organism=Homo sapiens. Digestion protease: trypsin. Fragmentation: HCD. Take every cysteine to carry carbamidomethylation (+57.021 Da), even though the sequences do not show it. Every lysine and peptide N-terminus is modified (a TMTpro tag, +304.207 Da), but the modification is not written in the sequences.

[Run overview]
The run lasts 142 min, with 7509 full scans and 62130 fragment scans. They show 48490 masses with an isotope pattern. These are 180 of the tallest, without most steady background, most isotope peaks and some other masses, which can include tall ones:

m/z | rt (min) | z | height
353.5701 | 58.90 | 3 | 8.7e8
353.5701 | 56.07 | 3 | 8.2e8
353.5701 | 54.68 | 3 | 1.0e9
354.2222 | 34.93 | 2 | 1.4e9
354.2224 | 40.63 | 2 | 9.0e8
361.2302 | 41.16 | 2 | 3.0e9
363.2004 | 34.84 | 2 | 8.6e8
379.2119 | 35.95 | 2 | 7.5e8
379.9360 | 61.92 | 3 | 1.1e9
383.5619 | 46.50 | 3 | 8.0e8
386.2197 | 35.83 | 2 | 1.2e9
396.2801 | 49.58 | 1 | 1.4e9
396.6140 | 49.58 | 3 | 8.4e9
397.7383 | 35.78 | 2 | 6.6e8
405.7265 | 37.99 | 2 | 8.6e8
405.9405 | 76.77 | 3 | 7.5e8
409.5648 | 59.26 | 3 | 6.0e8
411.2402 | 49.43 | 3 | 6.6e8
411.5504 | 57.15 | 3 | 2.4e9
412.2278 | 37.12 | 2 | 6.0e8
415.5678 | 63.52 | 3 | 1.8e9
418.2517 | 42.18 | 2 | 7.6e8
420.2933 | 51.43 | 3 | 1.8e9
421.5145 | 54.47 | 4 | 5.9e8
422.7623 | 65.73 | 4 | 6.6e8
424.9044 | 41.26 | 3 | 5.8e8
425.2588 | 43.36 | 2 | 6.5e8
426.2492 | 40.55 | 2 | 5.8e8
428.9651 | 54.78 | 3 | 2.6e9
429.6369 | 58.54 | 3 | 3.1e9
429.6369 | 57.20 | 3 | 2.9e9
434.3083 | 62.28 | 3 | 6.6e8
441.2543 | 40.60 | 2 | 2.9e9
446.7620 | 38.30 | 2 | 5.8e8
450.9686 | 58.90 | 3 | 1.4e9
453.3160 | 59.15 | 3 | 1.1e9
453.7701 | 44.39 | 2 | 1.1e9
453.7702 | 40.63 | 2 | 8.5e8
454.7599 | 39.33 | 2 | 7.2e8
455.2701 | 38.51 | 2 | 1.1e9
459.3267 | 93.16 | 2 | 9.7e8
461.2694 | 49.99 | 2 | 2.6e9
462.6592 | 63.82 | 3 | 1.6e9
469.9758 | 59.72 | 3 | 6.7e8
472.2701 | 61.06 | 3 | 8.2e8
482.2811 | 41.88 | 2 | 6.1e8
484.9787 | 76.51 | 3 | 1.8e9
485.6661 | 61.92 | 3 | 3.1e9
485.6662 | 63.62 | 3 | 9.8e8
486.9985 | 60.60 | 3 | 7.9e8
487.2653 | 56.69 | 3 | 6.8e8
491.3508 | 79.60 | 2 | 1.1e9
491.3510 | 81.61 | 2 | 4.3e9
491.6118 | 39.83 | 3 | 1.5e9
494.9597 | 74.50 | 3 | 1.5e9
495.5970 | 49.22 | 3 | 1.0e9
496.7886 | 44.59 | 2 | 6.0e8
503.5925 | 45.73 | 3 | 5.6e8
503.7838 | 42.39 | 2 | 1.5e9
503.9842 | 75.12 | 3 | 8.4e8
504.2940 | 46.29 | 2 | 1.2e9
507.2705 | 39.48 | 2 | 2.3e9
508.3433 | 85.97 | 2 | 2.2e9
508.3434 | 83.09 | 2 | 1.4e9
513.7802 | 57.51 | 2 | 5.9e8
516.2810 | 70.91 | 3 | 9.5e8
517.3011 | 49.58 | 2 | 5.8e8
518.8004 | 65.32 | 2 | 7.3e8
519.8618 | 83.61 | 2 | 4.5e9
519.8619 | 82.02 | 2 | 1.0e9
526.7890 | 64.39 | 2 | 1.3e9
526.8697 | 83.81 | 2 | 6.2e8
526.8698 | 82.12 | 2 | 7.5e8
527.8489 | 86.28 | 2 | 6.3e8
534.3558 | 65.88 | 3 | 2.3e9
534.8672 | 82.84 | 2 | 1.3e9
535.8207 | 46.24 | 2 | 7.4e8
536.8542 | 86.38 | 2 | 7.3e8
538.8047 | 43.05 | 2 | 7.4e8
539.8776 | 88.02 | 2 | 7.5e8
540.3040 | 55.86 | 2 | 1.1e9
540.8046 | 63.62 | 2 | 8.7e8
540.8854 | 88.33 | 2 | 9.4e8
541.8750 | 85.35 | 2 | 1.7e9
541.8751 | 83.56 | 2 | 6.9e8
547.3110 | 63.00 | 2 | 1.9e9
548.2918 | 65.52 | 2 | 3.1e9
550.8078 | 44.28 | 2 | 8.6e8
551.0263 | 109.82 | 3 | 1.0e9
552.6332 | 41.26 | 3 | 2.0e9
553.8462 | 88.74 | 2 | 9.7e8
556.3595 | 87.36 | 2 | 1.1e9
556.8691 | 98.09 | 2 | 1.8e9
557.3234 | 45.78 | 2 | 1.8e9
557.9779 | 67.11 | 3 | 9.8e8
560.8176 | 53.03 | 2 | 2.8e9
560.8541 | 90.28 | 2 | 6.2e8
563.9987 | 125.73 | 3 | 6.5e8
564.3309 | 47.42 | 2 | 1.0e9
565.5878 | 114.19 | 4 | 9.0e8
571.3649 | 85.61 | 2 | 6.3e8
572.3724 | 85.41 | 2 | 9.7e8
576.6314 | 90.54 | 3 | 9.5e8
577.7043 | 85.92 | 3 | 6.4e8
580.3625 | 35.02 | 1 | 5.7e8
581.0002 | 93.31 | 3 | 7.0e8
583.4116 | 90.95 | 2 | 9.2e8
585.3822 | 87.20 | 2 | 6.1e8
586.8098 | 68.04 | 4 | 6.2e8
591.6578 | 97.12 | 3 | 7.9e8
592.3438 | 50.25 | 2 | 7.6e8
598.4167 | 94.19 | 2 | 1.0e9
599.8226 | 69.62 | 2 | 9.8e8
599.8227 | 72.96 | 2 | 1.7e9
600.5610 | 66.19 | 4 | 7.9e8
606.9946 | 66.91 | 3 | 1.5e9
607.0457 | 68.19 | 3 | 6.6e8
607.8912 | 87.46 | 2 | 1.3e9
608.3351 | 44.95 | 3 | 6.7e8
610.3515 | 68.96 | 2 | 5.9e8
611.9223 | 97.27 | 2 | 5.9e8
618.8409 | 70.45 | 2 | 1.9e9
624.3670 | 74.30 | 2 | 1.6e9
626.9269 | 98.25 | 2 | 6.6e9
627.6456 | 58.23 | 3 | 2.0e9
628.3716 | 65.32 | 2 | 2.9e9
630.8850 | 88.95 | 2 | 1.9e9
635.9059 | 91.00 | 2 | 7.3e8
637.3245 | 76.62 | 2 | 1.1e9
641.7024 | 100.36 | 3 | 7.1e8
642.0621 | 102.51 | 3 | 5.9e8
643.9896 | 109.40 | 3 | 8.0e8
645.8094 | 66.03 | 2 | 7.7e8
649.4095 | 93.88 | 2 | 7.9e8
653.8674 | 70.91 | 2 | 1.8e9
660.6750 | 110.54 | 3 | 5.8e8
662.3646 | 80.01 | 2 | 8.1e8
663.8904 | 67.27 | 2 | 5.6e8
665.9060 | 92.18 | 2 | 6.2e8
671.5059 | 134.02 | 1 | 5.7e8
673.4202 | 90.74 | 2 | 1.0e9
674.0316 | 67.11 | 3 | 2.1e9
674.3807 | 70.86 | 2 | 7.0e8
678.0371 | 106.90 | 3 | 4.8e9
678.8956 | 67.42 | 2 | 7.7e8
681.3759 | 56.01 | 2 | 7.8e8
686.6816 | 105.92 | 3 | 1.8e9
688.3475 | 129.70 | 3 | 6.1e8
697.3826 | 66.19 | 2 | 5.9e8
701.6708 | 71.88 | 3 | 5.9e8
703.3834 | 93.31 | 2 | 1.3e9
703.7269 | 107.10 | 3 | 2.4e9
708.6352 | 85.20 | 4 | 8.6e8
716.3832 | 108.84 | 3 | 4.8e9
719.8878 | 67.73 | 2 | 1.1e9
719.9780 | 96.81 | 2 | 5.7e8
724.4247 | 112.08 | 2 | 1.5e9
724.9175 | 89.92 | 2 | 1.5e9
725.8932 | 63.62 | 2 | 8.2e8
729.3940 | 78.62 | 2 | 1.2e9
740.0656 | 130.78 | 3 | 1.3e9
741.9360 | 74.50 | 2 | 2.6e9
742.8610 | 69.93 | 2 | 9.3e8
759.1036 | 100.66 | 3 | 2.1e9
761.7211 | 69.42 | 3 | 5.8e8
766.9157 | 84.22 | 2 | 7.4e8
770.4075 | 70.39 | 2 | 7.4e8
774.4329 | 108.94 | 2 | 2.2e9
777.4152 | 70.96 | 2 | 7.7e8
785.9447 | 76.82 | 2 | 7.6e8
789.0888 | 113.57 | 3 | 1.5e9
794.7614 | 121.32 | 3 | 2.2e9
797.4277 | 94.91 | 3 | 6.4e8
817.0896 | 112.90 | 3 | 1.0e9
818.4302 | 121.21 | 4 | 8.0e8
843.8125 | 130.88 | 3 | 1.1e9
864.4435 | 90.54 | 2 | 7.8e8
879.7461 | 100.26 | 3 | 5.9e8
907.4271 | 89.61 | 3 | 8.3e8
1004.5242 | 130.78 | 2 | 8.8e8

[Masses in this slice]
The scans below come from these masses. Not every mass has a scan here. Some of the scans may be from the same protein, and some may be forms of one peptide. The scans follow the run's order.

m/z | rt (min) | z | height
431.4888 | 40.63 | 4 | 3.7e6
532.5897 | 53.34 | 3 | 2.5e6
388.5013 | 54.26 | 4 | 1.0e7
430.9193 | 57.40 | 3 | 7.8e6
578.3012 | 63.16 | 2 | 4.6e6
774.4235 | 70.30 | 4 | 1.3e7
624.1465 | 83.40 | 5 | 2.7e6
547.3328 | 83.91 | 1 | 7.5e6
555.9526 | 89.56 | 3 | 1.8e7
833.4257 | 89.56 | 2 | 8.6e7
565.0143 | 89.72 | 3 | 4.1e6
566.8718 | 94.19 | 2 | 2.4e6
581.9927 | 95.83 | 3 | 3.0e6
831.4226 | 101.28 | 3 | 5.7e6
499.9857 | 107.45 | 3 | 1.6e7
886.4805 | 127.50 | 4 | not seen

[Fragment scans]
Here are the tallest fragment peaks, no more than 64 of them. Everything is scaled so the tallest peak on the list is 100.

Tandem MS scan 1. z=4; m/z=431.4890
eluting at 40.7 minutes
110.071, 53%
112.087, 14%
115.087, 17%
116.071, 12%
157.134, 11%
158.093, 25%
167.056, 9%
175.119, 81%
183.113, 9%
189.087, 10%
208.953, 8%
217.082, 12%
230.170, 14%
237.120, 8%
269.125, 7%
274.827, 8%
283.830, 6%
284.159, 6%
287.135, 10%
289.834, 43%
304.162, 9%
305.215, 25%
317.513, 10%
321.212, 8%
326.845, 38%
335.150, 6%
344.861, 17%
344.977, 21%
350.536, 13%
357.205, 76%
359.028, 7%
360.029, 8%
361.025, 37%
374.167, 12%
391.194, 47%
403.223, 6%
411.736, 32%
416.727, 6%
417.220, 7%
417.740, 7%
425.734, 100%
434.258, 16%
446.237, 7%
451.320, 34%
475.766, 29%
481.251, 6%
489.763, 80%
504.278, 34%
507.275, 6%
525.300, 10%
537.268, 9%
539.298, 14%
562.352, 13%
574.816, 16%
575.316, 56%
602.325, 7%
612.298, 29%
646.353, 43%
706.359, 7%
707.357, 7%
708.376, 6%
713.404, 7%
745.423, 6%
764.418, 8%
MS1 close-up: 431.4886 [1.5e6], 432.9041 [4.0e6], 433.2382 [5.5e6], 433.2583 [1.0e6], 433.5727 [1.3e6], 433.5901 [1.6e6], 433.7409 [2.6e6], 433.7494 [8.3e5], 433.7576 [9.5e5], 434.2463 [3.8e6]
Assignments: Imm-H at 110.071; Imm-R-17 at 112.087; y1-17 at 158.093; y1 at 175.119; internal SE-28 at 189.087; internal SE at 217.082; b4(3+) at 284.159; y2-17 at 287.135; y2 at 304.162; intact tag at 305.215; b5(3+) at 326.845; b3(2+) at 357.205; y3-17 at 374.167; y3 at 391.194; b4-18(2+) at 416.727; b4-17(2+) at 417.220; b4(2+) at 425.734; b5-17(2+) at 481.251; b5(2+) at 489.763; y4 at 504.278; b6(2+) at 539.298; b7(2+) at 574.816; y5 at 575.316; y6 at 646.353; b3 at 713.404; y7 at 745.423
Interpretation: HRDHQVAALSER, high, 99%
Source protein: E3 ubiquitin-protein ligase Midline-1 (MID1, O15344)

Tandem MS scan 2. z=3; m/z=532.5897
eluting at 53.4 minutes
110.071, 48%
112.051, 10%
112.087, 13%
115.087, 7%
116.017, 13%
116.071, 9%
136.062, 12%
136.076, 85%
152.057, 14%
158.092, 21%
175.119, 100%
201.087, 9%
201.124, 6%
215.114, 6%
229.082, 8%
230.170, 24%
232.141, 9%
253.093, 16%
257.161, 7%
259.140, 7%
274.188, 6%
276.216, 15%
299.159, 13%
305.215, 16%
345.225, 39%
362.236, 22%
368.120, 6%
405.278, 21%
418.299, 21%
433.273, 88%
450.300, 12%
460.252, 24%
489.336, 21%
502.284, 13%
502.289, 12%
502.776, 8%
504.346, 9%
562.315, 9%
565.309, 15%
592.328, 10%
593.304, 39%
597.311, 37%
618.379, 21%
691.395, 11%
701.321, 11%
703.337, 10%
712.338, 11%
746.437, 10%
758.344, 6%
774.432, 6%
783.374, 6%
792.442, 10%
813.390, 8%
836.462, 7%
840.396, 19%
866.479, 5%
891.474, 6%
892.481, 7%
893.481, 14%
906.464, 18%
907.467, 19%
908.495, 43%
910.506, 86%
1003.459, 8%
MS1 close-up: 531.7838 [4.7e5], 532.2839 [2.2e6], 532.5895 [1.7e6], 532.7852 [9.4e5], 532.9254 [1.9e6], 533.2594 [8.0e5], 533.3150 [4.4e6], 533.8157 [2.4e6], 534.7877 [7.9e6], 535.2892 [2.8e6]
Assignments: Imm-H at 110.071; Imm-R-17 at 112.087; Imm-Y at 136.076; y1-17 at 158.092; y1 at 175.119; y2-17 at 215.114; y2 at 232.141; internal DH at 253.093; y5(2+) at 299.159; intact tag at 305.215; y3 at 345.225; b1 at 362.236; internal DHD at 368.120; a2 at 405.278; b2 at 433.273; y4 at 460.252; a3 at 565.309; b3 at 593.304; y5 at 597.311; y6 at 712.338; y7 at 783.374; b5 at 813.390; y8 at 840.396; y9 at 1003.459
Interpretation: GACYGADHDLGR, high, 99%
Source protein: All-trans-retinol 13,14-reductase (RETSAT, Q6NUM9)

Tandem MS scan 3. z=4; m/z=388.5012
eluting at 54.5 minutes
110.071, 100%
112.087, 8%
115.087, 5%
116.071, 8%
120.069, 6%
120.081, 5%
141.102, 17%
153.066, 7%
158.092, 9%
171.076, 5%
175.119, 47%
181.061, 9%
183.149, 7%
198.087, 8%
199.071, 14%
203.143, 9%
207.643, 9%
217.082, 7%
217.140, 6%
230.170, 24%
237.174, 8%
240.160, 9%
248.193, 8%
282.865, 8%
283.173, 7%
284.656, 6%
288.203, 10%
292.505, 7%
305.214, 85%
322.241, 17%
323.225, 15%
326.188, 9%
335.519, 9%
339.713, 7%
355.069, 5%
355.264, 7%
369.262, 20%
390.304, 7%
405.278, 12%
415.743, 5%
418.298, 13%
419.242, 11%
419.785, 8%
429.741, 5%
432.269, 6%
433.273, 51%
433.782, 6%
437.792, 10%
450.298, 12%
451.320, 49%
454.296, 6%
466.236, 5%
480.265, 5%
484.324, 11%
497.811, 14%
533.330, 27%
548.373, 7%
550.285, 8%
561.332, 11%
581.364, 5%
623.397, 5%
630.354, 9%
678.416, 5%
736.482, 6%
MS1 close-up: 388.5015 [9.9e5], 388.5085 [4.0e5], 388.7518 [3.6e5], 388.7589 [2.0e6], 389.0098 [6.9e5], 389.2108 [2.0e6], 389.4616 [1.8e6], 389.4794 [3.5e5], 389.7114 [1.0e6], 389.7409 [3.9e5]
Assignments: nothing assigned
Interpretation: unknown

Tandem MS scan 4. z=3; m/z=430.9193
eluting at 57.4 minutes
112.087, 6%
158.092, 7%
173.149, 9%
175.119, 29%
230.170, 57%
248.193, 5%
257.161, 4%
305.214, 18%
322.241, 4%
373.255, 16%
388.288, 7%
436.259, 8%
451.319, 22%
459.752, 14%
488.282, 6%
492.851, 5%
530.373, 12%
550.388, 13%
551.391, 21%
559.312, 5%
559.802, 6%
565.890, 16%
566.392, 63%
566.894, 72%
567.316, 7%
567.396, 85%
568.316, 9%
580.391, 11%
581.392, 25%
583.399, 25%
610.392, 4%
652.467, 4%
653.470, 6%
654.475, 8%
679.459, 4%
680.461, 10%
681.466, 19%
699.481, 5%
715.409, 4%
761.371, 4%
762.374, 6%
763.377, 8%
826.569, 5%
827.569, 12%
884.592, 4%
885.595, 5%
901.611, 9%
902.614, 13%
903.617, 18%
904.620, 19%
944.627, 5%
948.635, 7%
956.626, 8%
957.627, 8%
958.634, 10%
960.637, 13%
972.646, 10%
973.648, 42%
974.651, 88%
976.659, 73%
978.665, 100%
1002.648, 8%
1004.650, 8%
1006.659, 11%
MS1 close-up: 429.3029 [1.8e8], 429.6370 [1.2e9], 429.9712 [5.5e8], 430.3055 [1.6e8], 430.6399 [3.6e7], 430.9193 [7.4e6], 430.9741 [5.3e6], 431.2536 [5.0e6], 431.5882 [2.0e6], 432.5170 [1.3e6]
Assignments: Imm-R-17 at 112.087; y1-17 at 158.092; y1 at 175.119; y2-17 at 257.161; intact tag at 305.214; y3 at 373.255; y7(2+) at 436.259; b5(2+) at 459.752; y4 at 488.282; b2-17 at 559.312; y6 at 715.409
Interpretation: DRNLDVVR, fairly high, 90%
Source protein: RNA-binding protein 42 (RBM42, Q9BTD8)

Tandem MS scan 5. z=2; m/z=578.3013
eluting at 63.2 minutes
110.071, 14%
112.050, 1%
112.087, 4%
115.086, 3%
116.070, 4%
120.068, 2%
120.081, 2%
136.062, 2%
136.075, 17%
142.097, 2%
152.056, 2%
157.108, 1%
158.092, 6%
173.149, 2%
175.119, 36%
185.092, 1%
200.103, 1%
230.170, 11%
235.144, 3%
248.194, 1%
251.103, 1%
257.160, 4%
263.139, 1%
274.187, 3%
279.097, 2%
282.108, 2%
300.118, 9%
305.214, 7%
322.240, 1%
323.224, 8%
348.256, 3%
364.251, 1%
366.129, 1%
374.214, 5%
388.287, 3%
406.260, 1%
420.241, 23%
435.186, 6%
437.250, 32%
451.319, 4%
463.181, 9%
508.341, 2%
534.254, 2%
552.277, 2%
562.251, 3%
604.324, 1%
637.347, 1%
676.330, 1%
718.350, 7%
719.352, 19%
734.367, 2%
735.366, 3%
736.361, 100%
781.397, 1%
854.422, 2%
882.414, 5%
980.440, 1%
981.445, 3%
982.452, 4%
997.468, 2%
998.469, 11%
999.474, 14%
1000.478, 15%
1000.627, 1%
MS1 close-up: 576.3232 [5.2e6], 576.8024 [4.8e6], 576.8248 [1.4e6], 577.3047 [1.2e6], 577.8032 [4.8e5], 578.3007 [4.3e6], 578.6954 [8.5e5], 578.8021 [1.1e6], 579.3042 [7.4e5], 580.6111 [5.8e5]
Assignments: Imm-R-17 at 112.087; Imm-Y at 136.075; y1-18 at 157.108; y1-17 at 158.092; y1 at 175.119; internal PS at 185.092; internal YV-28 at 235.144; internal DY-28 at 251.103; y2-17 at 257.160; internal YV at 263.139; y2 at 274.187; internal DY at 279.097; internal PSD-18 at 282.108; internal PSD at 300.118; intact tag at 305.214; internal SDY at 366.129; b1 at 420.241; y3 at 437.250; internal PSDY at 463.181; y4 at 552.277; internal PSDYV at 562.251; b3 at 604.324; y6-18 at 718.350; b4 at 719.352; y6 at 736.361; a5 at 854.422; b5 at 882.414
Interpretation: DPSDYVR, high, 99%
Source protein: RNA-binding protein 42 (RBM42, Q9BTD8)

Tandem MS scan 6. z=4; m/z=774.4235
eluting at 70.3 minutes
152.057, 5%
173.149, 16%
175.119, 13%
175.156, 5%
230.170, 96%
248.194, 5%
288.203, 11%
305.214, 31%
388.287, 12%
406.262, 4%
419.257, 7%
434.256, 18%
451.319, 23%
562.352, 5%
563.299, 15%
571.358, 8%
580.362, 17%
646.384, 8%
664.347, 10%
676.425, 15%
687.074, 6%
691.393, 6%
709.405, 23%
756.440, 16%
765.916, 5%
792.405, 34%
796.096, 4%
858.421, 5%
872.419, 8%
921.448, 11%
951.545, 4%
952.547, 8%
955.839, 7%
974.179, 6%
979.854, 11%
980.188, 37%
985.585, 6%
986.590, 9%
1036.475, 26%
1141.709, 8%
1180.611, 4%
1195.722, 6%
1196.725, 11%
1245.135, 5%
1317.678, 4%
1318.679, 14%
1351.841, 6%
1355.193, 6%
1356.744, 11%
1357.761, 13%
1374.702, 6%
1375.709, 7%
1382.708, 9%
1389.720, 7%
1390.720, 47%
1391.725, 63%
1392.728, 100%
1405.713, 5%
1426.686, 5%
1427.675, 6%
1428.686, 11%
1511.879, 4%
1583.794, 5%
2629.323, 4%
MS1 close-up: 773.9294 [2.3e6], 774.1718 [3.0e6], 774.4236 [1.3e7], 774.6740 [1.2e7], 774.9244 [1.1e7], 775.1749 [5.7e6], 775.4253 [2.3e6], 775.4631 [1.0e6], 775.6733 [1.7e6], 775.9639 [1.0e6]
Assignments: intact tag at 305.214; a1 at 406.262; b1 at 434.256; y1 at 451.319; y2-18 at 562.352; b2 at 563.299; y4(2+) at 571.358; y2 at 580.362; b3 at 664.347; y6(2+) at 676.425; y9(3+) at 687.074; y3-18 at 691.393; y3 at 709.405; y7(2+) at 756.440; b4 at 792.405; b12(3+) at 796.096; b9(2+) at 872.419; b5 at 921.448; b6 at 1036.475; y4 at 1141.709; y6 at 1351.841; y7 at 1511.879; b8 at 1583.794
Interpretation: EETQEDKDCPIKEEK, high, 99%
Source protein: Tyrosine-protein phosphatase non-receptor type 1 (PTPN1, P18031)

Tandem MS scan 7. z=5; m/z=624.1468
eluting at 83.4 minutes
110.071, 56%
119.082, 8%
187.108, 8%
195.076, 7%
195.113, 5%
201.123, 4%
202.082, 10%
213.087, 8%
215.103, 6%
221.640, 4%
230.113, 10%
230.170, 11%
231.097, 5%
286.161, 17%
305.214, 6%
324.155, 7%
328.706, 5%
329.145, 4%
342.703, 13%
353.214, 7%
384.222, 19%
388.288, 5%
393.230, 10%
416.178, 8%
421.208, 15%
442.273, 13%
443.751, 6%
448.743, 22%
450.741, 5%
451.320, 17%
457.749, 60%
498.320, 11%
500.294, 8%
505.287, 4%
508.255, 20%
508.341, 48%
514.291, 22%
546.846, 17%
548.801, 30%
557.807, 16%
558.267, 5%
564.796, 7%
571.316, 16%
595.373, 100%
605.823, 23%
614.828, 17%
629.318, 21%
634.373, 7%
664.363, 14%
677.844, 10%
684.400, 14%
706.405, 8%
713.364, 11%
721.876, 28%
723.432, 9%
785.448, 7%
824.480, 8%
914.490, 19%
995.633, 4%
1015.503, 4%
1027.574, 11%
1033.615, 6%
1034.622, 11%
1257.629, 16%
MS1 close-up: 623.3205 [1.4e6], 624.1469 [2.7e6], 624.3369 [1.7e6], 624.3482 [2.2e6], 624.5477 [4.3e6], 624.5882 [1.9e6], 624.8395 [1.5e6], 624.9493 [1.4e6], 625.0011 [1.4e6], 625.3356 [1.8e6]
Assignments: Imm-H at 110.071; intact tag at 305.214; internal EPP at 324.155; internal EPPP at 421.208; b5(2+) at 450.741; y1 at 451.320; y6(2+) at 498.320; b6(2+) at 508.255; y7(2+) at 546.846; internal PPPEH at 558.267; b7(2+) at 564.796; y8(2+) at 595.373; b8(2+) at 629.318; b3 at 634.373; b9(2+) at 677.844; y12-18(2+) at 824.480; y6 at 995.633; b6 at 1015.503; b8 at 1257.629
Interpretation: ELSHEDLEPPPEHIPPPPRPPK, fairly high, 90%
Source protein: Tyrosine-protein phosphatase non-receptor type 1 (PTPN1, P18031)
Apparently also in the isolation window: HELTEISNVDVETQSGK (4+, m/z 624.34): y2 at 508.341; b2 at 571.316; b3 at 684.400; y4 at 723.432; b4 at 785.448; b5 at 914.490; b6 at 1027.574

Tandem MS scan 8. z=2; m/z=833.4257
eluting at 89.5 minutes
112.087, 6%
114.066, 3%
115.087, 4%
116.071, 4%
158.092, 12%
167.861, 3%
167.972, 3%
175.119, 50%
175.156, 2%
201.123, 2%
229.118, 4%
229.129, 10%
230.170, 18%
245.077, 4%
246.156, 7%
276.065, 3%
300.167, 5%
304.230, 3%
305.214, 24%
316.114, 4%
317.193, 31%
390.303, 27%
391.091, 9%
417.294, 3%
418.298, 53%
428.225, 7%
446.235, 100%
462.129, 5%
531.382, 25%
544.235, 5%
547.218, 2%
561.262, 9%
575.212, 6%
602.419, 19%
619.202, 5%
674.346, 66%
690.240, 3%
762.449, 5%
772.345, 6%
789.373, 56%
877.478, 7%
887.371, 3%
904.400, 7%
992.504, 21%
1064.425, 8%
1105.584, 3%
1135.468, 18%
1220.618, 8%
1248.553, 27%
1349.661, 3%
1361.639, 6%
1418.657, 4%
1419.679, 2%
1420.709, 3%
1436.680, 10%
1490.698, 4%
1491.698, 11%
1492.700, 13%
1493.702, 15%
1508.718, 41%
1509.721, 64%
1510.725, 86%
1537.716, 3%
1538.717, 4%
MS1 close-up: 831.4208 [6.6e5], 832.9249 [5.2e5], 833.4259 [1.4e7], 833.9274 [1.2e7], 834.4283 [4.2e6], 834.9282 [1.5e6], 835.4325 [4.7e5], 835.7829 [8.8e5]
Assignments: Imm-R-17 at 112.087; y1-17 at 158.092; y1 at 175.119; internal DL-28 at 201.123; internal DL at 229.118; y2-17 at 229.129; internal DE at 245.077; y2 at 246.156; internal CD at 276.065; y3-17 at 300.167; intact tag at 305.214; internal DEA at 316.114; y3 at 317.193; a1 at 390.303; internal CDD at 391.091; b1 at 418.298; y4-18 at 428.225; y4 at 446.235; internal ACDD at 462.129; b2 at 531.382; y5-17 at 544.235; y5 at 561.262; b3 at 602.419; y6 at 674.346; b4 at 762.449; y7-17 at 772.345; y7 at 789.373; b5 at 877.478; y8-17 at 887.371; y8 at 904.400; b6 at 992.504; y9 at 1064.425; b7 at 1105.584; y10 at 1135.468; b8 at 1220.618; y11 at 1248.553; b9 at 1349.661
Interpretation: ILACDDLDEAAR, high, 99%
Source protein: Succinate--CoA ligase [ADP-forming] subunit beta, mitochondrial (SUCLA2, Q9P2R7)

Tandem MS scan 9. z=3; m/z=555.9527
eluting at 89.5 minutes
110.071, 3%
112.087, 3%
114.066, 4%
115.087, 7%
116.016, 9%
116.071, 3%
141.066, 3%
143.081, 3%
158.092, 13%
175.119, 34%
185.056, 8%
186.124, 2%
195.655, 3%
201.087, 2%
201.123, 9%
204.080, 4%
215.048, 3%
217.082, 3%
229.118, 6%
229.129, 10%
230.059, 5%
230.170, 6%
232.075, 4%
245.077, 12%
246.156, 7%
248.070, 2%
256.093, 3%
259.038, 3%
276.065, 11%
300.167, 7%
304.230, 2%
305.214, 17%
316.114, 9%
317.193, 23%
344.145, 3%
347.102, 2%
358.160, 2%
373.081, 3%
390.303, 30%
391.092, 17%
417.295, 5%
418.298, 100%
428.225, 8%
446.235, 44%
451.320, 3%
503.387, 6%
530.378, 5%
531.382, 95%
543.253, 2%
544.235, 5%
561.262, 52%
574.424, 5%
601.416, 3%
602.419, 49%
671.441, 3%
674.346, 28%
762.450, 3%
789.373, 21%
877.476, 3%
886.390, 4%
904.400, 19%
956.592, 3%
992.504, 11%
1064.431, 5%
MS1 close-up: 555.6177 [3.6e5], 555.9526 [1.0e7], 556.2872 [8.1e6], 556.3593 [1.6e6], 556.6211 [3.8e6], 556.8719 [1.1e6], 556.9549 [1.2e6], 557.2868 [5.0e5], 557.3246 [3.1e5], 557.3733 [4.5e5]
The same neutral mass as scan 8, at another charge and at about the same time. Recurring here: that scan's y2, y3, y4, y5, y6, y7, y8 and y9.
Assignments: Imm-R-17 at 112.087; internal AA-28 at 115.087; internal AA at 143.081; y1-17 at 158.092; y1 at 175.119; internal EA at 201.087; internal DL-28 at 201.123; internal AC-28 at 204.080; internal DE-28 at 217.082; internal DL at 229.118; y2-17 at 229.129; internal AC at 232.075; internal DE at 245.077; y2 at 246.156; internal CD-28 at 248.070; internal CD at 276.065; y3-17 at 300.167; intact tag at 305.214; internal DEA at 316.114; y3 at 317.193; internal DDL at 344.145; internal ACD at 347.102; internal LDE at 358.160; a1 at 390.303; internal CDD at 391.092; b1 at 418.298; y4-18 at 428.225; y4 at 446.235; a2 at 503.387; b2 at 531.382; y5-18 at 543.253; y5-17 at 544.235; y5 at 561.262; a3 at 574.424; b3 at 602.419; y6 at 674.346; b4 at 762.450; y7 at 789.373; b5 at 877.476; y8-18 at 886.390; y8 at 904.400; b6 at 992.504; y9 at 1064.431
Interpretation: ILACDDLDEAAR, high, 99%
Source protein: Succinate--CoA ligase [ADP-forming] subunit beta, mitochondrial (SUCLA2, Q9P2R7)

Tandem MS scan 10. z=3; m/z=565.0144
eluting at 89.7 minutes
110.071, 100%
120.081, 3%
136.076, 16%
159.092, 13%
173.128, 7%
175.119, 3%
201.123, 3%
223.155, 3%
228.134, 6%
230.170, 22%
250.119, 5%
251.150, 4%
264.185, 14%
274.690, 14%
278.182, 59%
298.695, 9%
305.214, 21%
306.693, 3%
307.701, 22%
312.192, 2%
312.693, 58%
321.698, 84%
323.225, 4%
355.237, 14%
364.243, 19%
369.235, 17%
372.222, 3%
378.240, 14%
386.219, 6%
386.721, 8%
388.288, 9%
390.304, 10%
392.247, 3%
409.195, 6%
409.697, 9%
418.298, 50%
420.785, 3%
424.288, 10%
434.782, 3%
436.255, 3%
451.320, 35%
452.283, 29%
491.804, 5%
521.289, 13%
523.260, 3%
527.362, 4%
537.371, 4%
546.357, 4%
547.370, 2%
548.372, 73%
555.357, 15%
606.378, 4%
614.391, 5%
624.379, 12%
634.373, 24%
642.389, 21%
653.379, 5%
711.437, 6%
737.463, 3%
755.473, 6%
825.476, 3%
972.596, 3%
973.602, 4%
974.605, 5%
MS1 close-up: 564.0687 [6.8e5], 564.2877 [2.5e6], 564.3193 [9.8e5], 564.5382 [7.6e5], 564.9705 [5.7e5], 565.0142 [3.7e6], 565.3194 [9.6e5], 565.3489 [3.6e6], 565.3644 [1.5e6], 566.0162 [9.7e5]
Assignments: Imm-H at 110.071; Imm-Y at 136.076; internal SI-28 at 173.128; internal SI at 201.123; internal IN at 228.134; y2(2+) at 274.690; b2(2+) at 278.182; intact tag at 305.214; b3-18(2+) at 312.693; b3(2+) at 321.698; b4-18(2+) at 369.235; b4(2+) at 378.240; a1 at 390.304; b1 at 418.298; b5(2+) at 434.782; y1 at 451.320; b6(2+) at 491.804; a2 at 527.362; y2 at 548.372; b2 at 555.357; a3 at 614.391; b3-18 at 624.379; b3 at 642.389; y3 at 711.437; b4-18 at 737.463; b4 at 755.473; y4 at 825.476
Interpretation: LHSIINYPK, high, 99%
Source protein: Arylsulfatase K (ARSK, Q6UWY0)

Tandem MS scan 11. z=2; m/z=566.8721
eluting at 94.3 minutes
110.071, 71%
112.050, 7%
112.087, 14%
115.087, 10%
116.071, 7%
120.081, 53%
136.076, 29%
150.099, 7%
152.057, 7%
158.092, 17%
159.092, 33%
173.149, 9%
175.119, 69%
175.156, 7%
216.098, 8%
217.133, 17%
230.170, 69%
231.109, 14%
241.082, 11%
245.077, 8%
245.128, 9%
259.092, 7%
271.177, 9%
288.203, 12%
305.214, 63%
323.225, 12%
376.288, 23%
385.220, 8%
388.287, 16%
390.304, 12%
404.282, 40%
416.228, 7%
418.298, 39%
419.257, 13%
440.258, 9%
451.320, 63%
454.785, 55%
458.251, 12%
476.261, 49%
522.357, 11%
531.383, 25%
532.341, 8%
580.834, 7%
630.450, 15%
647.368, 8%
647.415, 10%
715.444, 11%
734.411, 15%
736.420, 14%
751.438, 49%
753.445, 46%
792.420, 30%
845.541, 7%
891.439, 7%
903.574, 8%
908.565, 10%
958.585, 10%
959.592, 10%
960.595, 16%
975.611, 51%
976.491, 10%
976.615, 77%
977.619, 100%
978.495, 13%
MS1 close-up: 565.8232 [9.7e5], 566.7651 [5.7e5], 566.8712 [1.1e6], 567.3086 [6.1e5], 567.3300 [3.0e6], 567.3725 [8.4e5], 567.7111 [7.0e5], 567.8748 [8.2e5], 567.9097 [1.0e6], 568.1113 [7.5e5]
Assignments: Imm-R-17 at 112.087; y1-17 at 158.092; y1 at 175.119; y2-17 at 271.177; y2 at 288.203; intact tag at 305.214; y3-17 at 385.220; a1 at 390.304; b1 at 418.298; b2 at 531.383; b3 at 630.450; y6 at 715.444; b5 at 845.541
Interpretation: LLVTNLR, fairly high, 95%
Source protein: BBSome complex member BBS5 (BBS5, Q8N3I7)

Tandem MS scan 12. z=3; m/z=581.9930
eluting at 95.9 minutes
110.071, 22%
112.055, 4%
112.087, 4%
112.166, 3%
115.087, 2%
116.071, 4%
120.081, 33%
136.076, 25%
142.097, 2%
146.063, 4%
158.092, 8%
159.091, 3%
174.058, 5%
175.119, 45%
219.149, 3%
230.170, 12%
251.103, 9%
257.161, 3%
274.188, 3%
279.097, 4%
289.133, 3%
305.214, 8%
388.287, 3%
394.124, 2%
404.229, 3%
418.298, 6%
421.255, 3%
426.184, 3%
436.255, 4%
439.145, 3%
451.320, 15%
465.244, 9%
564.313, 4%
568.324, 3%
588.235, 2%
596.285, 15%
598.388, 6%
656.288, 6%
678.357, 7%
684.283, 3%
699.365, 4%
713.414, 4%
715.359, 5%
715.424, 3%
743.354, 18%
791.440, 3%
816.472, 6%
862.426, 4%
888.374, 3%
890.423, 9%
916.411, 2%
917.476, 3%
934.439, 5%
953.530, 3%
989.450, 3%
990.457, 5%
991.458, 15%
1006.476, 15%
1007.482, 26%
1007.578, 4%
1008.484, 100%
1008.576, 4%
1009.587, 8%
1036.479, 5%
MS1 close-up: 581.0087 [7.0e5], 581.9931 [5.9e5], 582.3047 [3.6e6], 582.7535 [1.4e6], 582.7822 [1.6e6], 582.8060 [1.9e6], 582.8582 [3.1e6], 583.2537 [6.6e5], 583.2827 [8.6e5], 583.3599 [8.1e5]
Assignments: Imm-H at 110.071; Imm-R-17 at 112.087; y1-17 at 158.092; Imm-W at 159.091; y1 at 175.119; intact tag at 305.214; b1 at 436.255; b2 at 564.313; b3 at 678.357; y5 at 715.424; b4 at 791.440; y6 at 816.472; y7 at 953.530
Interpretation: MQNLHTLWLQR, high, 99%
Source protein: Leucine-rich repeat-containing protein 39 (LRRC39, Q96DD0)

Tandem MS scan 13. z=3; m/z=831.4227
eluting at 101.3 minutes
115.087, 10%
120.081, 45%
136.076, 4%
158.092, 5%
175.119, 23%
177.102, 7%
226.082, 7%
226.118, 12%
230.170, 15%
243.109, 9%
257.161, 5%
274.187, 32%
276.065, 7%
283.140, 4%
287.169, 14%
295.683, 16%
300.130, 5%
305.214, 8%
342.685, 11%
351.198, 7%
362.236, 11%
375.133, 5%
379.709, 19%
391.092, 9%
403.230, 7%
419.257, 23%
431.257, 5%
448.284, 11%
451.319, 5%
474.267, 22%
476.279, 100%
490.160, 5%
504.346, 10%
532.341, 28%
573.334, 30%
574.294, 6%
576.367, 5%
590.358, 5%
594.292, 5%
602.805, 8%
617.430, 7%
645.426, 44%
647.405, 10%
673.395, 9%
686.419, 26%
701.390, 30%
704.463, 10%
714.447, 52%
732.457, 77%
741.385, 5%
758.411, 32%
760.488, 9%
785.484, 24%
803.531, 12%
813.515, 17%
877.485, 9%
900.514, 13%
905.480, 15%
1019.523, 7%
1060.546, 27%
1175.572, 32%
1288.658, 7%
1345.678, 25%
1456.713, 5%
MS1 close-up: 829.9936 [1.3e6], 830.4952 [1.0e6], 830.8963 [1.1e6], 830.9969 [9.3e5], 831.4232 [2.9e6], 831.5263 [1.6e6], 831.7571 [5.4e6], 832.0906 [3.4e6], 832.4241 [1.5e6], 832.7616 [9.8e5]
Assignments: Imm-F at 120.081; y1-17 at 158.092; y1 at 175.119; internal PQ at 226.118; internal NQ at 243.109; y2-17 at 257.161; y2 at 274.187; internal DC at 276.065; internal PQG at 283.140; y5(2+) at 287.169; internal NQG at 300.130; intact tag at 305.214; b1 at 362.236; internal CDV at 375.133; internal DCD at 391.092; y3 at 403.230; a2 at 448.284; y4 at 474.267; b2 at 476.279; internal DCDV at 490.160; b3 at 573.334; a4 at 673.395; y6 at 686.419; b4 at 701.390; b5-17 at 741.385; b5 at 758.411; y7 at 785.484; a6 at 877.485; y8 at 900.514; b6 at 905.480; b7 at 1019.523; y9 at 1060.546; y10 at 1175.572; y11 at 1288.658; y12 at 1345.678; y13-17 at 1456.713
Interpretation: GNPQGFNQGLDCDVIVAEVR, high, 99%
Source protein: N(6)-adenosine-methyltransferase catalytic subunit METTL3 (METTL3, Q86U44)

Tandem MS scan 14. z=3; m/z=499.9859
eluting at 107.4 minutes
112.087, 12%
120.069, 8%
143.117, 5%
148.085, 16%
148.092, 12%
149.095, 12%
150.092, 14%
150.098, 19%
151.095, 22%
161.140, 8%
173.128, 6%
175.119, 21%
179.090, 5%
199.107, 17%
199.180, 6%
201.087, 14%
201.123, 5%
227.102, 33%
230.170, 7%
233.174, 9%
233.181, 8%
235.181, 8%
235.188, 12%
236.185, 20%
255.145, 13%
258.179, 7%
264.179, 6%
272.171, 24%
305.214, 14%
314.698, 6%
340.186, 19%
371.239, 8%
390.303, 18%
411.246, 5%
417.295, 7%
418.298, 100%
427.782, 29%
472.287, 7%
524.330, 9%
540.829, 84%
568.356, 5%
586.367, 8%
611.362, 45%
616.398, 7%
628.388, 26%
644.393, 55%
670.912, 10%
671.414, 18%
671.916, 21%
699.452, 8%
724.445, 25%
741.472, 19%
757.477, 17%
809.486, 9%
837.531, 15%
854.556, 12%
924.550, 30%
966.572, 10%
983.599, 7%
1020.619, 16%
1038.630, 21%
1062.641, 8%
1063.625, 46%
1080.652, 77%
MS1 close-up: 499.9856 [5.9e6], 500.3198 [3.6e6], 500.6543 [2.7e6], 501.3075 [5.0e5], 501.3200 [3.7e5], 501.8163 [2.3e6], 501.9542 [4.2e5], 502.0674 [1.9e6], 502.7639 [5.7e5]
Assignments: Imm-R-17 at 112.087; internal LS-28 at 173.128; y1 at 175.119; internal PE-28 at 199.107; internal LS at 201.123; internal PE at 227.102; y2-17 at 255.145; y2 at 272.171; intact tag at 305.214; y5(2+) at 314.698; internal PEL at 340.186; y6(2+) at 371.239; a1 at 390.303; y3-17 at 411.246; b1 at 418.298; y7(2+) at 427.782; y4-17 at 524.330; y9(2+) at 540.829; y5-17 at 611.362; a3 at 616.398; y5 at 628.388; b3 at 644.393; y6-17 at 724.445; y6 at 741.472; b4 at 757.477; y7-17 at 837.531; y7 at 854.556; y8-17 at 966.572; y8 at 983.599; y9-18 at 1062.641; y9-17 at 1063.625; y9 at 1080.652
Interpretation: IPELLSLRPR, high, 99%
Source protein: RNA-binding protein 42 (RBM42, Q9BTD8)

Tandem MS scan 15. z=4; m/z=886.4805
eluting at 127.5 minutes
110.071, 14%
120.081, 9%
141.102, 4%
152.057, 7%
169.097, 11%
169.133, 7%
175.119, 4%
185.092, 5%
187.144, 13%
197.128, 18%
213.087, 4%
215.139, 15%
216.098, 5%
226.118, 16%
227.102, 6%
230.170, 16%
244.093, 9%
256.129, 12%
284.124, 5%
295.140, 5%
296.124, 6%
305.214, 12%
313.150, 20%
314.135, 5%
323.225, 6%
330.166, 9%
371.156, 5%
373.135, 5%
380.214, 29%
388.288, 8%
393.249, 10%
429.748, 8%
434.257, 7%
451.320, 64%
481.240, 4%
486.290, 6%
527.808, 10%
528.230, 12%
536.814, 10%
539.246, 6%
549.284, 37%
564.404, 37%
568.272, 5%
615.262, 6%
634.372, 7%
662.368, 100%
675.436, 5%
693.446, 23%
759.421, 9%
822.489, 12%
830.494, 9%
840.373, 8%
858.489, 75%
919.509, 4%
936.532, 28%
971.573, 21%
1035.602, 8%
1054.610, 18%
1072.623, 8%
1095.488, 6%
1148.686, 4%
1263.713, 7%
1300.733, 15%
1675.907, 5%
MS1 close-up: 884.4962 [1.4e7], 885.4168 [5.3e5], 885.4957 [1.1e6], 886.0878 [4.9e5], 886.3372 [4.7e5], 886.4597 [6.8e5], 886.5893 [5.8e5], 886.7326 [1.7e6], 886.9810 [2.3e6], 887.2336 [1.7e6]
Assignments: internal PA-28 at 141.102; internal PA at 169.097; internal PV-28 at 169.133; internal SP at 185.092; internal IT-28 at 187.144; internal PV at 197.128; internal DP at 213.087; internal IT at 215.139; internal QS at 216.098; internal PQ at 226.118; internal PE at 227.102; internal NE at 244.093; internal PAS at 256.129; internal DPA at 284.124; internal SPQ-18 at 295.140; internal SPE-18 at 296.124; intact tag at 305.214; internal SPQ at 313.150; internal SPE at 314.135; internal TID at 330.166; internal DPAS at 371.156; internal NEE at 373.135; b1 at 434.257; y1 at 451.320; internal PASPQ at 481.240; internal PESVD at 528.230; internal PQSPE at 539.246; b2 at 549.284; y2 at 564.404; internal PASPQS at 568.272; a3 at 634.372; b3 at 662.368; y3-18 at 675.436; y3 at 693.446; b4 at 759.421; y4 at 822.489; a5 at 830.494; b5 at 858.489; y5-17 at 919.509; y5 at 936.532; b6 at 971.573; y6 at 1035.602; b7-18 at 1054.610; b7 at 1072.623; y7 at 1148.686; y8 at 1263.713; b9 at 1300.733; y12 at 1675.907
Interpretation: EDLPVITIDPASPQSPESVDLVNEELK, high, 99%
Source protein: Sodium/hydrogen exchanger 1 (SLC9A1, P19634)

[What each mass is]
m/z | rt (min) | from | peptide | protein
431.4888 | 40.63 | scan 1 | HRDHQVAALSER | MID1
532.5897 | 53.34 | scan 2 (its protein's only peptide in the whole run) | GACYGADHDLGR | RETSAT (rests on one peptide)
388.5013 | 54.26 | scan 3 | not assigned | -
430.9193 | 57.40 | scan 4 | DRNLDVVR | RBM42
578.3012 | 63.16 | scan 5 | DPSDYVR | RBM42
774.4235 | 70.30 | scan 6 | EETQEDKDCPIKEEK | PTPN1
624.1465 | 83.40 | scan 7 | ELSHEDLEPPPEHIPPPPRPPK | PTPN1
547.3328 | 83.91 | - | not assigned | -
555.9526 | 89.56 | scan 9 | ILACDDLDEAAR | SUCLA2
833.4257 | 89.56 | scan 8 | ILACDDLDEAAR | SUCLA2
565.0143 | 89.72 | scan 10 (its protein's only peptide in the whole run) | LHSIINYPK | ARSK (rests on one peptide)
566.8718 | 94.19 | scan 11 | LLVTNLR | BBS5
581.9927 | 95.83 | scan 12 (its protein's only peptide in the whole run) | MQNLHTLWLQR | LRRC39 (rests on one peptide)
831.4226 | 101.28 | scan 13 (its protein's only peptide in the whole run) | GNPQGFNQGLDCDVIVAEVR | METTL3 (rests on one peptide)
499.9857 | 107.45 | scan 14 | IPELLSLRPR | RBM42
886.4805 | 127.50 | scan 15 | EDLPVITIDPASPQSPESVDLVNEELK | SLC9A1

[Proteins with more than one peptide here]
- Scans 4, 5 and 14: 3 peptides of RNA-binding protein 42 (RBM42, Q9BTD8). These scans cover residues 314-323, 431-437 and 461-468 of its 480 residues.
- Scans 6 and 7: 2 peptides of Tyrosine-protein phosphatase non-receptor type 1 (PTPN1, P18031). These scans cover residues 293-314 and 336-350 of its 435 residues.